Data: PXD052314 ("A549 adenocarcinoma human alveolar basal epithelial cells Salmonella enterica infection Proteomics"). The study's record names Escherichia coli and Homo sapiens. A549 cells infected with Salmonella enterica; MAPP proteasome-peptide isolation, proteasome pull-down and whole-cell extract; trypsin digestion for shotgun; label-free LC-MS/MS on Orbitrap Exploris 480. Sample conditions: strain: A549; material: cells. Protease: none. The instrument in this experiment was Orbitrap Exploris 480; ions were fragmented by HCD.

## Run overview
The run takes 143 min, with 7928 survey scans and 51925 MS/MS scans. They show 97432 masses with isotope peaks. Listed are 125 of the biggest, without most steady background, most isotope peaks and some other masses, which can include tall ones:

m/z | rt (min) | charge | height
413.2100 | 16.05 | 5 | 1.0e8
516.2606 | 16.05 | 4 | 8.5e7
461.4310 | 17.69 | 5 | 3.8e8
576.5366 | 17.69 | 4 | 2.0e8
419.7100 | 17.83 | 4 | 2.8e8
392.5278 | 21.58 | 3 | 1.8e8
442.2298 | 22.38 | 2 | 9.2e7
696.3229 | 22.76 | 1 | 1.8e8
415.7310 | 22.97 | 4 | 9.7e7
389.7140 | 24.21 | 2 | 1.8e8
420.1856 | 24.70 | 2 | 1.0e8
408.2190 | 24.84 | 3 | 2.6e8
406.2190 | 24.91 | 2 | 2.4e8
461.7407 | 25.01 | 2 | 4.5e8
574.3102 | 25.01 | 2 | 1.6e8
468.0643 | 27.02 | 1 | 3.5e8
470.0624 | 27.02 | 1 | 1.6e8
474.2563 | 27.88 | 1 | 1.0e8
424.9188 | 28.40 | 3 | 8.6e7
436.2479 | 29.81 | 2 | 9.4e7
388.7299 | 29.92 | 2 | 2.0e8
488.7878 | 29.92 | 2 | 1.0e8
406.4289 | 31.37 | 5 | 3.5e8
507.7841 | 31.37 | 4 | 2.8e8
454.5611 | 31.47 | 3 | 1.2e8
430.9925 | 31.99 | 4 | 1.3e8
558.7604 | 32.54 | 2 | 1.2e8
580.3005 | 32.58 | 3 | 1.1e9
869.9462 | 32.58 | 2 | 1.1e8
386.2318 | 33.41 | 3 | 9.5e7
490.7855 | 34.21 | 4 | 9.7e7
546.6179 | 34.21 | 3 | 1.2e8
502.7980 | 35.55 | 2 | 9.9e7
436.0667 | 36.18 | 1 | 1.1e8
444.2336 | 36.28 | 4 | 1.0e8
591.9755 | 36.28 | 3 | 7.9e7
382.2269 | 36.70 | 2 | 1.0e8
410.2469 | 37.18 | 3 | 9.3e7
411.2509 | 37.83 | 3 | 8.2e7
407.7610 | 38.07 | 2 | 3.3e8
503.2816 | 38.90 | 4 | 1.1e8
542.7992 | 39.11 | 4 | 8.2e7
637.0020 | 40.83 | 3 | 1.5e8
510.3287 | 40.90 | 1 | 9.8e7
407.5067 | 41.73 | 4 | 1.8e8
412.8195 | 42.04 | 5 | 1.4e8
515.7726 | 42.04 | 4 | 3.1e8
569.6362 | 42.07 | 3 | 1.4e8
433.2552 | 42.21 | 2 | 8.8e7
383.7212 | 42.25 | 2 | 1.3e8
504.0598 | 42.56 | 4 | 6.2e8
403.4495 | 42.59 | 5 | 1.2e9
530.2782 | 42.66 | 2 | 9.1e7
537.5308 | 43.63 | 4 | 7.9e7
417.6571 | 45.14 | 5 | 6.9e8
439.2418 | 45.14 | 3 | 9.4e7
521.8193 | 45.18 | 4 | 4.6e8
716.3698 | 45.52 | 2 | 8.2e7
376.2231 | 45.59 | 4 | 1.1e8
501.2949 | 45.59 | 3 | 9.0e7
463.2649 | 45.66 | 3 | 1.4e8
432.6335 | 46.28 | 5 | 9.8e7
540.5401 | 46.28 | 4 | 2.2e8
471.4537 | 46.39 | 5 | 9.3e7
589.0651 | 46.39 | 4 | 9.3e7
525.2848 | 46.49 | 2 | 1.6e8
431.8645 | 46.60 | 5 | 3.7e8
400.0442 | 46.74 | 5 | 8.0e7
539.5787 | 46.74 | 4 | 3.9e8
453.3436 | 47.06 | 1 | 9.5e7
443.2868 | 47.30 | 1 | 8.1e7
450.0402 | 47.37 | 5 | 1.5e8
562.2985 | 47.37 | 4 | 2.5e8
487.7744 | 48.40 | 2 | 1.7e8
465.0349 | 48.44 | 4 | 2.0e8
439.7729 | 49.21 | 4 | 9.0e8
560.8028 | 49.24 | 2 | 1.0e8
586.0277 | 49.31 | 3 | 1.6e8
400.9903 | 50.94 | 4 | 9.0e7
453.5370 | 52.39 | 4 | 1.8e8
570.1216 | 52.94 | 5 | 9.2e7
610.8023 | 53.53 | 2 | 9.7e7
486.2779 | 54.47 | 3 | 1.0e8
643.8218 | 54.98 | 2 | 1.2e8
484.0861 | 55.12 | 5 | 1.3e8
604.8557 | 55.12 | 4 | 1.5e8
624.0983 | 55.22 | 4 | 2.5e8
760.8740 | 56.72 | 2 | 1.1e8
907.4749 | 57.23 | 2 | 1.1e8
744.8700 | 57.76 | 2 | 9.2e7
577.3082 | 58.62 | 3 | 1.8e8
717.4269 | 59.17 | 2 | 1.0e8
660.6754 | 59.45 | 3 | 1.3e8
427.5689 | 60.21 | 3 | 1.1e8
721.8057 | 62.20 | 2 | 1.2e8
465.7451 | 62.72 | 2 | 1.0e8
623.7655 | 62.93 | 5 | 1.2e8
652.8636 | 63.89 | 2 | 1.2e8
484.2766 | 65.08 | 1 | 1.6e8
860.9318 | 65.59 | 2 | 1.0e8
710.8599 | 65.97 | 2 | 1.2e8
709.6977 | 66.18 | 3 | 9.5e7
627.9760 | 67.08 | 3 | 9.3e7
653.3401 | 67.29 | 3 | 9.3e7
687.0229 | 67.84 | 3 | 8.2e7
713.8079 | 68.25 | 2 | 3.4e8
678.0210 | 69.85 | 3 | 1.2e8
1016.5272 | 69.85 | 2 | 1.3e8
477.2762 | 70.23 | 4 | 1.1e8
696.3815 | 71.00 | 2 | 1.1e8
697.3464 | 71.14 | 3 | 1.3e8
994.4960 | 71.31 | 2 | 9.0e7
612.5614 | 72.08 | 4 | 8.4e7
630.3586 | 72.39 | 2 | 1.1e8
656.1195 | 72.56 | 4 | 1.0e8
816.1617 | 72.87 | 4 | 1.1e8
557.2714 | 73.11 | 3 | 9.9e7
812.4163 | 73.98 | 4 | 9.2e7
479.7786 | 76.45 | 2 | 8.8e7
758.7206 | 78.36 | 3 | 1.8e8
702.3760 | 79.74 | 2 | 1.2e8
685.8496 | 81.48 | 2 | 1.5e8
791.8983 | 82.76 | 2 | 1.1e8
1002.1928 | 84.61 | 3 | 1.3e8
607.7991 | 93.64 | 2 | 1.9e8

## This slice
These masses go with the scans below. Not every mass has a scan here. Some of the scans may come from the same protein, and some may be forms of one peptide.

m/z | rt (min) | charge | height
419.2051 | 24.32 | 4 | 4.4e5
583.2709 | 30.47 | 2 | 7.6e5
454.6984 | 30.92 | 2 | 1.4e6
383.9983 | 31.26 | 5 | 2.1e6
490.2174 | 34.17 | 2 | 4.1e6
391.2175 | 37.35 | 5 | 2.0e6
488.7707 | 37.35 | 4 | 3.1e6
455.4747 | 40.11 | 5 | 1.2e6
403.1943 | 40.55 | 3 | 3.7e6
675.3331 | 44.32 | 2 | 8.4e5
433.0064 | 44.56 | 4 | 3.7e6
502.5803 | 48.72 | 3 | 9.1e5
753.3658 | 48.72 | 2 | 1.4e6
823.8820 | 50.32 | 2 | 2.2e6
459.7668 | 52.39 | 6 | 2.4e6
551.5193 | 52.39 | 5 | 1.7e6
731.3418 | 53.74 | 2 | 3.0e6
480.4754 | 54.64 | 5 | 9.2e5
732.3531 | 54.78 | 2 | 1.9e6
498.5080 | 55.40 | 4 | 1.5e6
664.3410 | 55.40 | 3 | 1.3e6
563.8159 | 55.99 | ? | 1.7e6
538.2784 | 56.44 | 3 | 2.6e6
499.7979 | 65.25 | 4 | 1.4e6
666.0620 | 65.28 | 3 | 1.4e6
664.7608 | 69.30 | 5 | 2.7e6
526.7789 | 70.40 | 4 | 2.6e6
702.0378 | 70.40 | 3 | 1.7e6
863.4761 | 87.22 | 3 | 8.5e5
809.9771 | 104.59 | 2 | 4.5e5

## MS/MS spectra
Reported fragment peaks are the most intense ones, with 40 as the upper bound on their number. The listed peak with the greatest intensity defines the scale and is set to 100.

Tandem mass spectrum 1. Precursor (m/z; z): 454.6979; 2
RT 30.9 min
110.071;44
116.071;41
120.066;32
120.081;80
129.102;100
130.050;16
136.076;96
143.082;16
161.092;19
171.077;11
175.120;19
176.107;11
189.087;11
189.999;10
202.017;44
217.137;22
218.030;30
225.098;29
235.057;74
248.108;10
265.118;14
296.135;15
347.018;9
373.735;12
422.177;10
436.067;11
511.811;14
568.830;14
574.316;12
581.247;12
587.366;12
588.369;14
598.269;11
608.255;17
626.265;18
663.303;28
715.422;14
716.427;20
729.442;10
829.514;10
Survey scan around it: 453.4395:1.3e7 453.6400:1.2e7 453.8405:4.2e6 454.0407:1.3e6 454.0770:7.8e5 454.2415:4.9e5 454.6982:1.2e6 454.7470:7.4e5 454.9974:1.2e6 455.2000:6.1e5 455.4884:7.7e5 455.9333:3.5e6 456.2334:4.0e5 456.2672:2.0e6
Annotation:
120.066,y1
225.098,b2
296.135,b3
626.265,b6
265.118,y2-H2O
422.177,b5-H2O
608.255,b6-H2O
598.269,a6
110.071,H immonium
136.076,Y immonium
Candidate peptides:
* SHAGSWYT (99%)

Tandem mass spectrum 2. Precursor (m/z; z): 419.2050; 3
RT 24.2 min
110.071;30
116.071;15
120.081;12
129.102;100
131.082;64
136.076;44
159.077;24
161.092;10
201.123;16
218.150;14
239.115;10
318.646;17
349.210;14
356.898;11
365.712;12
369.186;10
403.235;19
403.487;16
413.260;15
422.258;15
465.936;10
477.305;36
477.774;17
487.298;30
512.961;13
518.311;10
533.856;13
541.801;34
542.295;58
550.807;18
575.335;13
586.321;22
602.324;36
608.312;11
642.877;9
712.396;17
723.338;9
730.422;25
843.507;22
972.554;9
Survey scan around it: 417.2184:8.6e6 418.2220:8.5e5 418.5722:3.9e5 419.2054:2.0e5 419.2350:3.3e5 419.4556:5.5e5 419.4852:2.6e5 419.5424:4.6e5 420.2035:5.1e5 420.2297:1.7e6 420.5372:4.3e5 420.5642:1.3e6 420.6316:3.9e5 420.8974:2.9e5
Annotation: -
Candidate peptides: none found

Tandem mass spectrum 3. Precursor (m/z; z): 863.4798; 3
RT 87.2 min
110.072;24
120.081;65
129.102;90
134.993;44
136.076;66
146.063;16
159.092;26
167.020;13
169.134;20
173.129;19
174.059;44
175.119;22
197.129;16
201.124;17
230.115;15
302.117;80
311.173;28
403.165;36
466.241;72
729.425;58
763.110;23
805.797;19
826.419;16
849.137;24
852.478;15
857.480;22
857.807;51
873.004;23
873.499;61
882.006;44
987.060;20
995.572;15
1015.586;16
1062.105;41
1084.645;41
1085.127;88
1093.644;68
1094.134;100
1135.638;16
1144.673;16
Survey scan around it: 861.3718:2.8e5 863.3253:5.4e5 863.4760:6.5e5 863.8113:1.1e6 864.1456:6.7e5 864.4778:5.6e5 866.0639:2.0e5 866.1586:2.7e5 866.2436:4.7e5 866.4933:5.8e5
Annotation:
175.119,y1
466.241,y4
882.006,y16++
995.572,y18++
729.425,y20+++
763.110,y21+++
805.797,y22+++
174.059,b1
302.117,b2
403.165,b3
826.419,b7
873.004,y16-H2O++
873.499,y16-NH3++
987.060,y18-NH3++
1085.127,y20-NH3++
1135.638,y21-NH3++
146.063,a1
857.480,parent-H2O+++
857.807,parent-NH3+++
169.134,internal PV-CO
197.129,internal PV
230.115,internal QT
311.173,internal PVN
120.081,F immonium
Candidate peptides:
* [Acetyl]-MQTPVNIPVPVLRLPRGPDGFSR (90%)

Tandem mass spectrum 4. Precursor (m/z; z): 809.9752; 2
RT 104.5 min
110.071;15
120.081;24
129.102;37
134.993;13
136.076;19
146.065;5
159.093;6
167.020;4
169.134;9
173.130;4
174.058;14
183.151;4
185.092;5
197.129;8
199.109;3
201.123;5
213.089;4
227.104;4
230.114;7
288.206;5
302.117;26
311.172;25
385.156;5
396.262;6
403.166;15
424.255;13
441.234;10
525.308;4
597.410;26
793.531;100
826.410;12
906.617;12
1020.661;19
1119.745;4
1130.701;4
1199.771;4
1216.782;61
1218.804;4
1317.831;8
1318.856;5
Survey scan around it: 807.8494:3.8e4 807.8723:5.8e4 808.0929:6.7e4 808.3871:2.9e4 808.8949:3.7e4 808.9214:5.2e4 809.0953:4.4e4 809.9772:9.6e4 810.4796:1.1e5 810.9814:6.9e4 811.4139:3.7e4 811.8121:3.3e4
Relative to scan 3, the neutral mass is about 969.48 Da lighter. Shared peaks include scan 3's b1, b2, b3 and b7.
Annotation:
288.206,y2
597.410,y5
793.531,y7
906.617,y8
1020.661,y9
1216.782,y11
1317.831,y12
174.058,b1
302.117,b2
403.166,b3
826.410,b7
385.156,b3-H2O
146.065,a1
169.134,internal PV-CO
197.129,internal PV
199.109,internal TP
230.114,internal QT
311.172,internal PVN
424.255,internal PVNI
Candidate peptides:
* [Acetyl]-MQTPVNIPVPVLRL (99%)

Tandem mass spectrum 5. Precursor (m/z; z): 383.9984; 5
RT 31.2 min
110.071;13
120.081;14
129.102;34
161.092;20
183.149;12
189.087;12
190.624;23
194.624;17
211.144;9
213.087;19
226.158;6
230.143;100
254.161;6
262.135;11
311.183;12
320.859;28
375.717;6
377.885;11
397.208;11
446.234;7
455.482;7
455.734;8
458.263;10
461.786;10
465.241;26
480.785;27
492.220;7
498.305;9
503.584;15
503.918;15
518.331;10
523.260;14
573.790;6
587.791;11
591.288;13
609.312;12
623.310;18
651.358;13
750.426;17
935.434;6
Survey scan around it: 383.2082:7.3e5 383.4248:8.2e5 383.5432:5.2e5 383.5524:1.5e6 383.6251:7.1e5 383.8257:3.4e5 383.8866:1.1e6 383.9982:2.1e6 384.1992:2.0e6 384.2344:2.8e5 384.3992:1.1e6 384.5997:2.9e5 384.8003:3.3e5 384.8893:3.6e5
Annotation:
230.143,y4++
397.208,y11+++
446.234,y12+++
465.241,y13+++
503.584,y14+++
254.161,b2
311.183,b3
523.260,b5
262.135,b5++
587.791,b11++
623.310,b12++
120.081,F immonium
503.918,y14+++ iso1
Candidate peptides:
* PRGPDGFSRGFAPDGRRA (99%)

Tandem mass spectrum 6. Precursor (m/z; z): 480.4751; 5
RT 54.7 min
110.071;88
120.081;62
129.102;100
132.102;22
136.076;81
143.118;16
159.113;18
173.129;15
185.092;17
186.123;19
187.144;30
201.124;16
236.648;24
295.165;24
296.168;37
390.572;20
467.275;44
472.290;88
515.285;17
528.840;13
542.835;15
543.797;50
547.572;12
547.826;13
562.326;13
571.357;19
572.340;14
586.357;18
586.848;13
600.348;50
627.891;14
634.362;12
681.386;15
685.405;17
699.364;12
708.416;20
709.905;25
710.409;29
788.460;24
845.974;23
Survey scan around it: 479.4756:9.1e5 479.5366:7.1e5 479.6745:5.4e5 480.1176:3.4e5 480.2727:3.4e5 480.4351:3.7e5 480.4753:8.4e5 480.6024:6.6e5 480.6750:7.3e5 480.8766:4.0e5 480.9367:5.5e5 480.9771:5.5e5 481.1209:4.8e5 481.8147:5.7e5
Annotation:
472.290,y4
236.648,y4++
571.357,y5
708.416,y6
515.285,y9++
600.348,b10++
685.405,b12++
845.974,b15++
185.092,a2
173.129,internal SI-CO
201.124,internal SI
110.071,H immonium
120.081,F immonium
Candidate peptides:
* DPSITRRIFILGPSHHVPLSR (90%)

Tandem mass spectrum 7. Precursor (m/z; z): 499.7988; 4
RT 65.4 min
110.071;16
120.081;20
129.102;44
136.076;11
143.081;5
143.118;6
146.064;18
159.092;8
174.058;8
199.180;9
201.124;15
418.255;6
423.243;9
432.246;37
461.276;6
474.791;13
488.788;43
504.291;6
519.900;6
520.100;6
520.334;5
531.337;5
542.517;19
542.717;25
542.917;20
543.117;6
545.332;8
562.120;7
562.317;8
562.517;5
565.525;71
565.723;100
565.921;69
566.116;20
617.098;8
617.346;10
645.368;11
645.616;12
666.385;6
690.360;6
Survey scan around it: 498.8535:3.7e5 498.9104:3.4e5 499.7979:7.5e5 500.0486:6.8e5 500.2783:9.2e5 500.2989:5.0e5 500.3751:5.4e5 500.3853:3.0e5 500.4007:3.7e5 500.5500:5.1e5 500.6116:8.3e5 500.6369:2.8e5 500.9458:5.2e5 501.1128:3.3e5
Annotation:
666.385,y6
520.334,b4
432.246,b7++
488.788,b8++
545.332,b9++
201.124,y4-NH3++
423.243,b7-H2O++
110.071,H immonium
120.081,F immonium
Candidate peptides:
* RLIHQTNLILQTFKTVA (90%)

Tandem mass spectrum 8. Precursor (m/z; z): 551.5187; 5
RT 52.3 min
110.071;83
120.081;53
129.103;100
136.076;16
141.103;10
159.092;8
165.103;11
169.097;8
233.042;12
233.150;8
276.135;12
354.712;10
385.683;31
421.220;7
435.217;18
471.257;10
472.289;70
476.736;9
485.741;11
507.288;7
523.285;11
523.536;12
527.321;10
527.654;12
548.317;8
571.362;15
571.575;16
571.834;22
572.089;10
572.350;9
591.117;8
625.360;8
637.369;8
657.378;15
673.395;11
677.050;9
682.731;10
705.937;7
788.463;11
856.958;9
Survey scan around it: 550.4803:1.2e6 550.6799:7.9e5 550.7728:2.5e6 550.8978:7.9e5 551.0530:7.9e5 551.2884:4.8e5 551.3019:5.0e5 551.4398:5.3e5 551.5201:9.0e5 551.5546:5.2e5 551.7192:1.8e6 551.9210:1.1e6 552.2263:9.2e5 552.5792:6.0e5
Annotation:
472.289,y4
571.362,y5
354.712,y6++
471.257,b4
682.731,b18+++
120.081,b2-H2O++
110.071,H immonium
Candidate peptides:
* KQVDPSITRRIFILGPSHHVPLSR (60%)
* other (40%)

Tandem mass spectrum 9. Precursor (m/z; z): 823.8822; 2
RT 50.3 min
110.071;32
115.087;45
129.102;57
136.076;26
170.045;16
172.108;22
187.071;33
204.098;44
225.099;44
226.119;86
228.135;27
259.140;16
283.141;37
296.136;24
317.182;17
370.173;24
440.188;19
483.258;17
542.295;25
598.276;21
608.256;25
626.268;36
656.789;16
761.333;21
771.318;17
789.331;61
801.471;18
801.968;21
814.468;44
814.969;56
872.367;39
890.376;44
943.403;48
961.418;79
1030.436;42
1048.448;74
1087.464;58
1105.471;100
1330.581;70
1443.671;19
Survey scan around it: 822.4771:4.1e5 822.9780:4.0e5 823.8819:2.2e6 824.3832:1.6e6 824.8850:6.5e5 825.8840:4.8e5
Against scan 1, this peptide measures about 738.37 Da heavier. The peaks in common include scan 1's b2, b3 and b6.
Annotation:
204.098,y2
317.182,y3
542.295,y5
225.099,b2
296.136,b3
440.188,b5
626.268,b6
789.331,b7
890.376,b8
961.418,b9
1048.448,b10
1105.471,b11
1330.581,b13
1443.671,b14
187.071,y2-NH3
608.256,b6-H2O
771.318,b7-H2O
872.367,b8-H2O
943.403,b9-H2O
1030.436,b10-H2O
1087.464,b11-H2O
656.789,b13-H2O++
598.276,a6
761.333,a7
226.119,internal PQ
228.135,internal LN
283.141,internal GPQ
370.173,internal SGPQ
110.071,H immonium
136.076,Y immonium
Candidate peptides:
* SHAGSWYTASGPQLNA (99%)

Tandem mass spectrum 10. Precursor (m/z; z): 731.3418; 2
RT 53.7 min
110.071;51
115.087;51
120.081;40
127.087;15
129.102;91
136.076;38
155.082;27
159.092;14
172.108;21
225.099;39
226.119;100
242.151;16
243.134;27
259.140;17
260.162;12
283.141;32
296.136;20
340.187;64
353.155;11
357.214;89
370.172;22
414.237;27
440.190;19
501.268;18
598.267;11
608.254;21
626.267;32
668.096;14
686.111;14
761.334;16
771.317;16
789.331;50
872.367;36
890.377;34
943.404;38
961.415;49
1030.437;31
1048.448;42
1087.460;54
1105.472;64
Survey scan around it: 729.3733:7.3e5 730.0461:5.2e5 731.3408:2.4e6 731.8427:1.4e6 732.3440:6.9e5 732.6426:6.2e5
Against scan 9, this peptide measures about 185.08 Da lighter. The peaks in common include scan 9's b3, b5, b6, b7, b8, b9, b10 and b11. Moved by the same mass: scan 9's y5 to 357.214 (y3 here).
Annotation:
260.162,y2
357.214,y3
414.237,y4
501.268,y5
225.099,b2
296.136,b3
353.155,b4
440.190,b5
626.267,b6
789.331,b7
890.377,b8
961.415,b9
1048.448,b10
1105.472,b11
242.151,y2-H2O
243.134,y2-NH3
340.187,y3-NH3
608.254,b6-H2O
771.317,b7-H2O
872.367,b8-H2O
943.404,b9-H2O
1030.437,b10-H2O
1087.460,b11-H2O
761.334,a7
127.087,internal GP-CO
155.082,internal GP
226.119,internal PQ
283.141,internal GPQ
370.172,internal SGPQ
110.071,H immonium
136.076,Y immonium
159.092,W immonium
Candidate peptides:
* SHAGSWYTASGPQL (99%)

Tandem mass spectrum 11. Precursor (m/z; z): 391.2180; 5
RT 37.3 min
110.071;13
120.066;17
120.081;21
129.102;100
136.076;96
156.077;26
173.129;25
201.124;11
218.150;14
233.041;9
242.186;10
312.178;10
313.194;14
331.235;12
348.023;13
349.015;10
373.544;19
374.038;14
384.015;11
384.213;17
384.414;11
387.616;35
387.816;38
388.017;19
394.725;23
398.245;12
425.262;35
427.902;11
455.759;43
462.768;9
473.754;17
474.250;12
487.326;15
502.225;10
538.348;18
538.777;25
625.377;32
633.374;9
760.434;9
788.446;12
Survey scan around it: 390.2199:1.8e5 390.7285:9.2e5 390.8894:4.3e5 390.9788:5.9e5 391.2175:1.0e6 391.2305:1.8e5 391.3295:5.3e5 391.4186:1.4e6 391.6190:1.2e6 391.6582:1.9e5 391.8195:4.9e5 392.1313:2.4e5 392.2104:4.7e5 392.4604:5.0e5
Annotation:
156.077,y1
312.178,y2
425.262,y3
538.348,y4
625.377,y5
313.194,y5++
788.446,y6
394.725,y6++
502.225,b4-H2O
473.754,b8-H2O++
474.250,b8-NH3++
387.616,parent-H2O^5
387.816,parent-NH3^5
173.129,internal TV-CO
201.124,internal TV
110.071,H immonium
120.081,F immonium
136.076,Y immonium
388.017,parent-NH3^5 iso1
Candidate peptides:
* EDKFTKSKTVYSILRH (90%)

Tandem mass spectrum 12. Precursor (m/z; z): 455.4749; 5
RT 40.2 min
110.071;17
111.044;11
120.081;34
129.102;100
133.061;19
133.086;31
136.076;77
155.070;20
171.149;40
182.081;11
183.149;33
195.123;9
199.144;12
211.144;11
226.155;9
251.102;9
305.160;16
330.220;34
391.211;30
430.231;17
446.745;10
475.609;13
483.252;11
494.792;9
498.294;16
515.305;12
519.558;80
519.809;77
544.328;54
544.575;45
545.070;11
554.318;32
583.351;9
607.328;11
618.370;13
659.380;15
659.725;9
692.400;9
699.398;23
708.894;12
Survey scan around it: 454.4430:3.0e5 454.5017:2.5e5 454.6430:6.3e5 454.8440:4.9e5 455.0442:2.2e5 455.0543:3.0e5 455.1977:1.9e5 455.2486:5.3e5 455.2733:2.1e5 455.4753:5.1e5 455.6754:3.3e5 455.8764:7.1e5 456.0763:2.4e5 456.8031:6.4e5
Annotation:
330.220,y5++
554.318,y9++
618.370,y10++
498.294,y12+++
659.380,y16+++
692.400,y17+++
199.144,b2
519.809,b9++
171.149,a2
136.076,Y immonium
Candidate peptides:
* VVVIRVDKEKGYIDLSKRR (90%)

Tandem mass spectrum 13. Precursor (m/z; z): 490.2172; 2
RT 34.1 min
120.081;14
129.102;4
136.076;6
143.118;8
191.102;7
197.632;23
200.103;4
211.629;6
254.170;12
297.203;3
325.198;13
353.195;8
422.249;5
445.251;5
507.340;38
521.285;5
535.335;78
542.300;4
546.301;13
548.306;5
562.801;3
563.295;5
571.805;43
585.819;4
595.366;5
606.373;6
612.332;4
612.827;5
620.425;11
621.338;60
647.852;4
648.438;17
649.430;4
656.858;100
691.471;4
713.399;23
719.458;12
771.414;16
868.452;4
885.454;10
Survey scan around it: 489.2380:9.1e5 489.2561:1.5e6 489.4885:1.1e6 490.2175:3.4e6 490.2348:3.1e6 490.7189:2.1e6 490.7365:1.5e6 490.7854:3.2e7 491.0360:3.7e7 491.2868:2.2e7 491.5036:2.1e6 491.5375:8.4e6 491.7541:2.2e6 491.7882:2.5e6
Annotation:
191.102,y2
136.076,Y immonium
Candidate peptides:
* SHAGSWYTA (60%)
* other (40%)
Probably co-isolated: PRAPIIAVTRNPQTARQA, 4+, precursor 490.79. Ions: b3 325.198, b4 422.249, y4 445.251, b5 535.335, y5 546.301, b7 719.458, y7 771.414, y8 885.454

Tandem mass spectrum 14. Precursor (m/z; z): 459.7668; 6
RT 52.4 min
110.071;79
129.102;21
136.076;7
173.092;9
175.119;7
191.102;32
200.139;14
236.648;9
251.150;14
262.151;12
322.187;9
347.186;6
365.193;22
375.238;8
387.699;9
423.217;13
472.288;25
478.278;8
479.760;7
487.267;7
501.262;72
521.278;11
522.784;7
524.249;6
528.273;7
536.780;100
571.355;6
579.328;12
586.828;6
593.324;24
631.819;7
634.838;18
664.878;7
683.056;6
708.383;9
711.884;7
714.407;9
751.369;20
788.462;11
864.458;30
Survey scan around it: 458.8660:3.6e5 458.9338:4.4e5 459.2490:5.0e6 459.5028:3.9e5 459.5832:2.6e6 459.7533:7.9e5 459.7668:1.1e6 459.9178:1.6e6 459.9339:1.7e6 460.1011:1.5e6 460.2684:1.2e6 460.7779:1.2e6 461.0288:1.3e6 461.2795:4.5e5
Against scan 6, this peptide measures about 355.22 Da heavier. The peaks in common include that scan's y4, y4++ and y5.
Annotation:
175.119,y1
262.151,y2
375.238,y3
472.288,y4
236.648,y4++
571.355,y5
110.071,H immonium
Candidate peptides:
* KQVDPSITRRIFILGPSHHVPLSR (60%)
* other (40%)

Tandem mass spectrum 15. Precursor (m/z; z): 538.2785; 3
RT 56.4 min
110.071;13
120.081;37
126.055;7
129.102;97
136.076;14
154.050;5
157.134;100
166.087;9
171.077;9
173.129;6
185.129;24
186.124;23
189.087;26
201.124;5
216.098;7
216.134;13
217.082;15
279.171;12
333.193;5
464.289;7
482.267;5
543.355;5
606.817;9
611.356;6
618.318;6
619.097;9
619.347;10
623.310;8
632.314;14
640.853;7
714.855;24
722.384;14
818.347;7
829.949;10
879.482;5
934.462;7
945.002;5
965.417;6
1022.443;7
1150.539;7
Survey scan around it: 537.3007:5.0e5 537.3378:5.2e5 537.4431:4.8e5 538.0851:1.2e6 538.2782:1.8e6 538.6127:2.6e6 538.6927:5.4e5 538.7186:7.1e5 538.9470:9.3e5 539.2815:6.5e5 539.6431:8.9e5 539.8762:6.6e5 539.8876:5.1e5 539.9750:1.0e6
Annotation:
166.087,y1
279.171,y2
464.289,y4
611.356,y5
606.817,y10++
714.855,y12++
185.129,b2
722.384,y6-H2O
157.134,a2
333.193,internal FGK
120.081,F immonium
Candidate peptides:
* ALSESKEQEFGKLF (90%)

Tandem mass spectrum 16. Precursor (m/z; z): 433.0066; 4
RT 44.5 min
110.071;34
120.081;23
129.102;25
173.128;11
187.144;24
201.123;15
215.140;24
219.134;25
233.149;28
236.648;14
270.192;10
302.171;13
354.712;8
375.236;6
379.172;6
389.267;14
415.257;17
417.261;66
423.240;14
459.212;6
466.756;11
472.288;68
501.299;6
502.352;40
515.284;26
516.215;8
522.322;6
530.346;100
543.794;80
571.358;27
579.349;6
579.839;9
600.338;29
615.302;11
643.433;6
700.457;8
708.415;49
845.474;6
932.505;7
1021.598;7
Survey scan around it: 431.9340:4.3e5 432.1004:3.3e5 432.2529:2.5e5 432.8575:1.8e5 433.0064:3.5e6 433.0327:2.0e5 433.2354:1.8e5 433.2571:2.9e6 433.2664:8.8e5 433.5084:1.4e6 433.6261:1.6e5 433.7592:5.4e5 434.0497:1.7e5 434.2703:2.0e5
Against scan 6, this peptide measures about 669.34 Da lighter. Recurring here: that scan's y4, y4++, y5, y6 and y9++.
Annotation:
375.236,y3
472.288,y4
236.648,y4++
571.358,y5
708.415,y6
354.712,y6++
845.474,y7
423.240,y7++
932.505,y8
466.756,y8++
515.284,y9++
543.794,y10++
600.338,y11++
270.192,b2
417.261,b3
530.346,b4
643.433,b5
700.457,b6
1021.598,b9
389.267,a3
502.352,a4
173.128,internal LS-CO
201.123,internal LS
379.172,internal GPSH
459.212,internal PSHH
110.071,H immonium
120.081,F immonium
Candidate peptides:
* RIFILGPSHHVPLSR (99%)

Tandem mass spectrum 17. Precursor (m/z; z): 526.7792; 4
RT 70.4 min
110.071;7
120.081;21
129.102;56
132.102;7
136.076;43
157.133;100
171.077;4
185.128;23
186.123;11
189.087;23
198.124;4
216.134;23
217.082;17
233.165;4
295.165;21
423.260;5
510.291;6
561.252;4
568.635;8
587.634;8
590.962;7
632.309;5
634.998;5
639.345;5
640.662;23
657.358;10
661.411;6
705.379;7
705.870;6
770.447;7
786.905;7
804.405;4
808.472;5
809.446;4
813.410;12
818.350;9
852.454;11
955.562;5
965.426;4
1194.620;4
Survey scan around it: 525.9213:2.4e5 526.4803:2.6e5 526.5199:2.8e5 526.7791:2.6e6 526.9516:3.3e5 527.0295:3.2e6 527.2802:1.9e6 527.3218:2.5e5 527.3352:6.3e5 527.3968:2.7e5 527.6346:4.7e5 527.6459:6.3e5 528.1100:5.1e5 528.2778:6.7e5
Against scan 15, this peptide measures about 491.27 Da heavier. Recurring here: scan 15's b2. Moved by the same mass, divided by the ion's charge: that scan's y1 to 657.358 (y5 here), y2 to 770.447 (y6 here), y4 to 955.562 (y8 here), y10++ to 852.454 (y14++ here).
Annotation:
132.102,y1
295.165,y2
423.260,y3
510.291,y4
657.358,y5
770.447,y6
955.562,y8
852.454,y14++
568.635,y14+++
640.662,y16+++
185.128,b2
639.345,y5-H2O
157.133,a2
186.123,internal GK
189.087,internal SE-CO
198.124,internal SK-H2O
216.134,internal SK
217.082,internal SE
120.081,F immonium
136.076,Y immonium
Candidate peptides:
* ALSESKEQEFGKLFSKYL (99%)

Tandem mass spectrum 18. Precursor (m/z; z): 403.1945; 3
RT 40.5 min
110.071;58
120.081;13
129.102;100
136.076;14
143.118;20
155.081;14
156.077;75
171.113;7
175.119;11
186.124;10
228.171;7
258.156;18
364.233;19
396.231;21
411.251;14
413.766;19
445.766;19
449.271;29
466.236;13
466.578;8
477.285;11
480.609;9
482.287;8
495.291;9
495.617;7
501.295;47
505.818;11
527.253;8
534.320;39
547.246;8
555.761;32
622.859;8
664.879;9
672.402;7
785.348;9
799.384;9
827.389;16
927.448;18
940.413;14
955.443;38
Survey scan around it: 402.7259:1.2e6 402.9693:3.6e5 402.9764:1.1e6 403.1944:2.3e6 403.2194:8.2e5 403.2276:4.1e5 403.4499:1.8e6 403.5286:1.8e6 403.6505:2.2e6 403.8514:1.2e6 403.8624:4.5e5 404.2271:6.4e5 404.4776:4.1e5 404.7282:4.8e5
Annotation:
156.077,y1
940.413,y7
527.253,y8++
555.761,y9++
155.081,b2
547.246,y9-NH3++
110.071,H immonium
120.081,F immonium
136.076,Y immonium
Candidate peptides:
* PGLSCRFYQH (90%)

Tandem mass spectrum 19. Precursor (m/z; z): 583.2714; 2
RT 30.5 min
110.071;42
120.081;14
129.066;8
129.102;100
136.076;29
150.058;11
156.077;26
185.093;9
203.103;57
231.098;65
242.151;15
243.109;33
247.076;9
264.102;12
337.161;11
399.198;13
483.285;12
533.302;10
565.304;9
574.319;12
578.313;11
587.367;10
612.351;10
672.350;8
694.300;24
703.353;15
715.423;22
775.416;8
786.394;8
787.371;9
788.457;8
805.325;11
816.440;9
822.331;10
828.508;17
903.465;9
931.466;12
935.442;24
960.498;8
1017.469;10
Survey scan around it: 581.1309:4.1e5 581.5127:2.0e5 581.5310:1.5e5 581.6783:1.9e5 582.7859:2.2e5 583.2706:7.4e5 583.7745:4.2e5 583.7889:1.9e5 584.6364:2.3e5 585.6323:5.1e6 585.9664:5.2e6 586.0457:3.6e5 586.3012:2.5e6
Annotation:
150.058,y1
264.102,y2
694.300,y6
935.442,y8
231.098,b2
247.076,y2-NH3
805.325,y7-NH3
203.103,a2
Candidate peptides:
* TELQKNGMNM (90%)

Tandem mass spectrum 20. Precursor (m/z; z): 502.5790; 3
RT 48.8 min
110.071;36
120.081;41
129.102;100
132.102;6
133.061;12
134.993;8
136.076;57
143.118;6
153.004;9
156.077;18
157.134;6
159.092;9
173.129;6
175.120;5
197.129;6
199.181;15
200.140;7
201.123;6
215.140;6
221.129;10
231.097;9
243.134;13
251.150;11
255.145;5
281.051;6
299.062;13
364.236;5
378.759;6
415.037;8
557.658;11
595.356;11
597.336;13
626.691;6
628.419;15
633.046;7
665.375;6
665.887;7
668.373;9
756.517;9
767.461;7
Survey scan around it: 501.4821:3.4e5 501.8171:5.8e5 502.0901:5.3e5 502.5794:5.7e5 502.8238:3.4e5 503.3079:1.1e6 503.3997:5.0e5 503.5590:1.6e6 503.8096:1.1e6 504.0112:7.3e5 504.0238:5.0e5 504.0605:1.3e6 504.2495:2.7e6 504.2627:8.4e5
Annotation:
156.077,y1
255.145,y2
597.336,y6
668.373,y7
110.071,H immonium
136.076,Y immonium
Candidate peptides:
* QDSSVSYAAGALTVH (90%)

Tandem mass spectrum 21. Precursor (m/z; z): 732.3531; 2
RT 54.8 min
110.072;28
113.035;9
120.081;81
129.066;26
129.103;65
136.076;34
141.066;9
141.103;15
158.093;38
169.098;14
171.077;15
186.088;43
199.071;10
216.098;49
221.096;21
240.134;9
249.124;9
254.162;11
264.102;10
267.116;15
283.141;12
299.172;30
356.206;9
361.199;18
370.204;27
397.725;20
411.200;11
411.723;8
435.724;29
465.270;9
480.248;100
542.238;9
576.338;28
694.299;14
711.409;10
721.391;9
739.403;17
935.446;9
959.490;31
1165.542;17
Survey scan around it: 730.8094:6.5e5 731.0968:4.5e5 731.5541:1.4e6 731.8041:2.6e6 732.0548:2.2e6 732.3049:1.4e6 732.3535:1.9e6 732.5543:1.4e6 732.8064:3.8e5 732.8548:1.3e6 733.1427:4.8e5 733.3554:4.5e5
Relative to scan 19, this peptide measures about 298.16 Da heavier. Recurring here: that scan's y2, y6 and y8.
Annotation:
264.102,y2
694.299,y6
935.446,y8
1165.542,y10
186.088,b2
299.172,b3
158.093,a2
Candidate peptides:
* NAITELQKNGMNM (90%)

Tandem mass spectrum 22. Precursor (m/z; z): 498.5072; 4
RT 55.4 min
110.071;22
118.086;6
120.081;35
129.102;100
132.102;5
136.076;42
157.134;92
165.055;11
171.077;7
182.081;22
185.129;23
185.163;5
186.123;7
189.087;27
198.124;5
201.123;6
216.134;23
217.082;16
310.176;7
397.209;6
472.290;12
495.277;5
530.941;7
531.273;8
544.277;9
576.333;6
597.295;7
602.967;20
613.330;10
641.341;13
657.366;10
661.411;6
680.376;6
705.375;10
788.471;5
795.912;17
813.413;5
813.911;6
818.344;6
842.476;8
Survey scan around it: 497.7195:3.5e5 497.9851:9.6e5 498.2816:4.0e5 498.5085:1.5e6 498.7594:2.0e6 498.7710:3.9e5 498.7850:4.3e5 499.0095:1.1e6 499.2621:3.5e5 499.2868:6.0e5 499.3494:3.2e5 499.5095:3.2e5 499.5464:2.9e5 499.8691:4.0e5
Relative to scan 17, this peptide measures about 113.09 Da lighter. Recurring here: scan 17's b2. Moved by the same mass: scan 17's y2 to 182.081 (y1 here), y3 to 310.176 (y2 here), y4 to 397.209 (y3 here), y5 to 544.277 (y4 here), y6 to 657.366 (y5 here).
Annotation:
182.081,y1
310.176,y2
397.209,y3
544.277,y4
657.366,y5
842.476,y7
495.277,y8++
795.912,y13++
530.941,y13+++
602.967,y15+++
185.129,b2
157.134,a2
186.123,internal GK
189.087,internal SE-CO
198.124,internal SK-H2O
201.123,internal LS
216.134,internal SK
217.082,internal SE
120.081,F immonium
136.076,Y immonium
531.273,y13+++ iso1
Candidate peptides:
* ALSESKEQEFGKLFSKY (99%)

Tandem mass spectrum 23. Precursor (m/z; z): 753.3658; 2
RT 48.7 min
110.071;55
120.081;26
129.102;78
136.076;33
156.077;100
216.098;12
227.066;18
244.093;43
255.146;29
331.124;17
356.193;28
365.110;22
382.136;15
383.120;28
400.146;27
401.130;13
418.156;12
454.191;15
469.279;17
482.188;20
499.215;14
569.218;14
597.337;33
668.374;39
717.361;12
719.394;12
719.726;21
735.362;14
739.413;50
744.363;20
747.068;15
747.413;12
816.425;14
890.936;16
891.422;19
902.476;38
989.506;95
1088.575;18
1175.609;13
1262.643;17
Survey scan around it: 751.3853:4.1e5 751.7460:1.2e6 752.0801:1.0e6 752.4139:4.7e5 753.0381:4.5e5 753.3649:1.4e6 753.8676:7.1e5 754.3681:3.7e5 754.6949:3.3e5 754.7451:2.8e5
The same neutral mass as scan 20, at another charge and at about the same time. Shared peaks include scan 20's y1, y2, y6 and y7.
Annotation:
156.077,y1
255.146,y2
356.193,y3
469.279,y4
597.337,y6
668.374,y7
739.413,y8
902.476,y9
989.506,y10
1088.575,y11
1175.609,y12
1262.643,y13
244.093,b2
331.124,b3
418.156,b4
227.066,b2-NH3
400.146,b4-H2O
401.130,b4-NH3
499.215,b5-H2O
216.098,a2
744.363,parent-H2O++
110.071,H immonium
136.076,Y immonium
Candidate peptides:
* QDSSVSYAAGALTVH (99%)

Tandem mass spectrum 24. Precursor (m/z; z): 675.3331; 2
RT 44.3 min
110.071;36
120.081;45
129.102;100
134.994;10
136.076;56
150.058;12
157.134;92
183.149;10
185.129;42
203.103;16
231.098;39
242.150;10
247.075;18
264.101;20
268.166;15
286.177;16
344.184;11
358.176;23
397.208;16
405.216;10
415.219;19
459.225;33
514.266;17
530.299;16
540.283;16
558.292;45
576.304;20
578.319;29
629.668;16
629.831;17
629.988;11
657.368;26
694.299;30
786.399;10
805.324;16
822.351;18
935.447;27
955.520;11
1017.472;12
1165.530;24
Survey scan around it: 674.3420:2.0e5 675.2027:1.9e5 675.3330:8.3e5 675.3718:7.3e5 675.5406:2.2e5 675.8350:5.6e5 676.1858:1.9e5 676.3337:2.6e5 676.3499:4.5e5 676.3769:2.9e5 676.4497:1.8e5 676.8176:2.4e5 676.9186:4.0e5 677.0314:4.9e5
Against scan 21, the neutral mass is about 114.04 Da lighter. Recurring here: that scan's y2, y6, y8 and y10. Shifted by that mass: that scan's b3 to 185.129 (b2 here).
Annotation:
150.058,y1
264.101,y2
694.299,y6
822.351,y7
935.447,y8
1165.530,y10
185.129,b2
286.177,b3
415.219,b4
955.520,b9
247.075,y2-NH3
805.324,y7-NH3
268.166,b3-H2O
397.208,b4-H2O
157.134,a2
344.184,internal ITE
Candidate peptides:
* AITELQKNGMNM (99%)

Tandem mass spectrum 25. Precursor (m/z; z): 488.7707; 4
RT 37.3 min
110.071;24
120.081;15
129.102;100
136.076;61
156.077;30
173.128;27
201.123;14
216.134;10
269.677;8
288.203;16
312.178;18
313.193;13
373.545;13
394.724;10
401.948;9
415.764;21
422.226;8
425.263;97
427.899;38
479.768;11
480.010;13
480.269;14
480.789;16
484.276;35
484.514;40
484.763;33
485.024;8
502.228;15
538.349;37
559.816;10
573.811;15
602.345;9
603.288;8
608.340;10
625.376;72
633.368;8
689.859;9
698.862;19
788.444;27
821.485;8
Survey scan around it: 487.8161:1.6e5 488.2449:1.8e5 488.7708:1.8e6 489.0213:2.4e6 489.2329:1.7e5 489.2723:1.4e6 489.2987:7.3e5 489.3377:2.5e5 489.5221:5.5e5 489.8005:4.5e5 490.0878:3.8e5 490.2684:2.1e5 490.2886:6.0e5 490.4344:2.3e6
Same neutral mass as scan 11, in a different charge state and at about the same time. Shared peaks include that scan's y1, y2, y3, y4, y5, y5++, y6 and y6++.
Annotation:
156.077,y1
312.178,y2
425.263,y3
538.349,y4
269.677,y4++
625.376,y5
313.193,y5++
788.444,y6
394.724,y6++
602.345,y10++
608.340,y15+++
502.228,b4-H2O
573.811,b10-H2O++
698.862,b12-H2O++
484.514,parent-NH3++++
173.128,internal TV-CO
201.123,internal TV
216.134,internal KS
110.071,H immonium
120.081,F immonium
136.076,Y immonium
484.763,parent-NH3++++ iso1
Candidate peptides:
* EDKFTKSKTVYSILRH (99%)

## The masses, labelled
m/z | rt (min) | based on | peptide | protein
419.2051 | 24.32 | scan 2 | unknown | -
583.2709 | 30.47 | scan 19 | TELQKNGMNM | MEMO1
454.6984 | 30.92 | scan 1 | SHAGSWYT | MEMO1
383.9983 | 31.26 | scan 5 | PRGPDGFSRGFAPDGRRA | GEMIN7
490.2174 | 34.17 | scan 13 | SHAGSWYTA (uncertain) | MEMO1, if the peptide is right
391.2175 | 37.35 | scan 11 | EDKFTKSKTVYSILRH | EIF2S1
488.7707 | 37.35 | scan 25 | EDKFTKSKTVYSILRH | EIF2S1
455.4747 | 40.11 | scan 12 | VVVIRVDKEKGYIDLSKRR | EIF2S1
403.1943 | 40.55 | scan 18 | PGLSCRFYQH | EIF2S1
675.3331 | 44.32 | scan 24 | AITELQKNGMNM | MEMO1
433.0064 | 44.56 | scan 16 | RIFILGPSHHVPLSR | MEMO1
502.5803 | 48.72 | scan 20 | QDSSVSYAAGALTVH | MEMO1
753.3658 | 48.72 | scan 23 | QDSSVSYAAGALTVH | MEMO1
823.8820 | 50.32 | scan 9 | SHAGSWYTASGPQLNA | MEMO1
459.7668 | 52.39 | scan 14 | KQVDPSITRRIFILGPSHHVPLSR (uncertain) | MEMO1, if the peptide is right
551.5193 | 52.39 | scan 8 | KQVDPSITRRIFILGPSHHVPLSR (uncertain) | MEMO1, if the peptide is right
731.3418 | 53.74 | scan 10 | SHAGSWYTASGPQL | MEMO1
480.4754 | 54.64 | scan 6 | DPSITRRIFILGPSHHVPLSR | MEMO1
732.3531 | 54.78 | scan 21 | NAITELQKNGMNM | MEMO1
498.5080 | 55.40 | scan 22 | ALSESKEQEFGKLFSKY | MEMO1
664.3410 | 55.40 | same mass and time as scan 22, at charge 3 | ALSESKEQEFGKLFSKY | MEMO1
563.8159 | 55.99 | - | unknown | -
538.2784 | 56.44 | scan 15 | ALSESKEQEFGKLF | MEMO1
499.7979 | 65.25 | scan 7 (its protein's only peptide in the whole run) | RLIHQTNLILQTFKTVA | PDCD10 (rests on one peptide)
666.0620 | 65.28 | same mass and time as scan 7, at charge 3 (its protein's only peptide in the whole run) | RLIHQTNLILQTFKTVA | PDCD10 (rests on one peptide)
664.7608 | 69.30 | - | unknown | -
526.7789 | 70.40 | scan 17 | ALSESKEQEFGKLFSKYL | MEMO1
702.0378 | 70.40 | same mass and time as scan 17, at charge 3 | ALSESKEQEFGKLFSKYL | MEMO1
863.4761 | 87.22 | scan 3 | [Acetyl]-MQTPVNIPVPVLRLPRGPDGFSR | GEMIN7
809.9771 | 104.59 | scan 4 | [Acetyl]-MQTPVNIPVPVLRL | GEMIN7

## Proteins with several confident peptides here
- Scans 1, 6, 9, 10, 15, 16, 17, 19, 20, 21, 22, 23 and 24: 12 peptides of Protein MEMO1 (MEMO1, Q9Y316). These scans cover residues 11-26, 67-87, 160-177, 254-266 and 283-297 of its 297 residues. Scans 8, 13 and 14 may belong here too.
- Scans 3, 4 and 5: 3 peptides of Gem-associated protein 7 (GEMIN7, Q9H840). These scans cover residues 1-32 of its 131 residues.
- Scans 11, 12, 18 and 25: 3 peptides of Eukaryotic translation initiation factor 2 subunit 1 (EIF2S1, P05198). These scans cover residues 2-11, 71-89 and 99-114 of its 315 residues.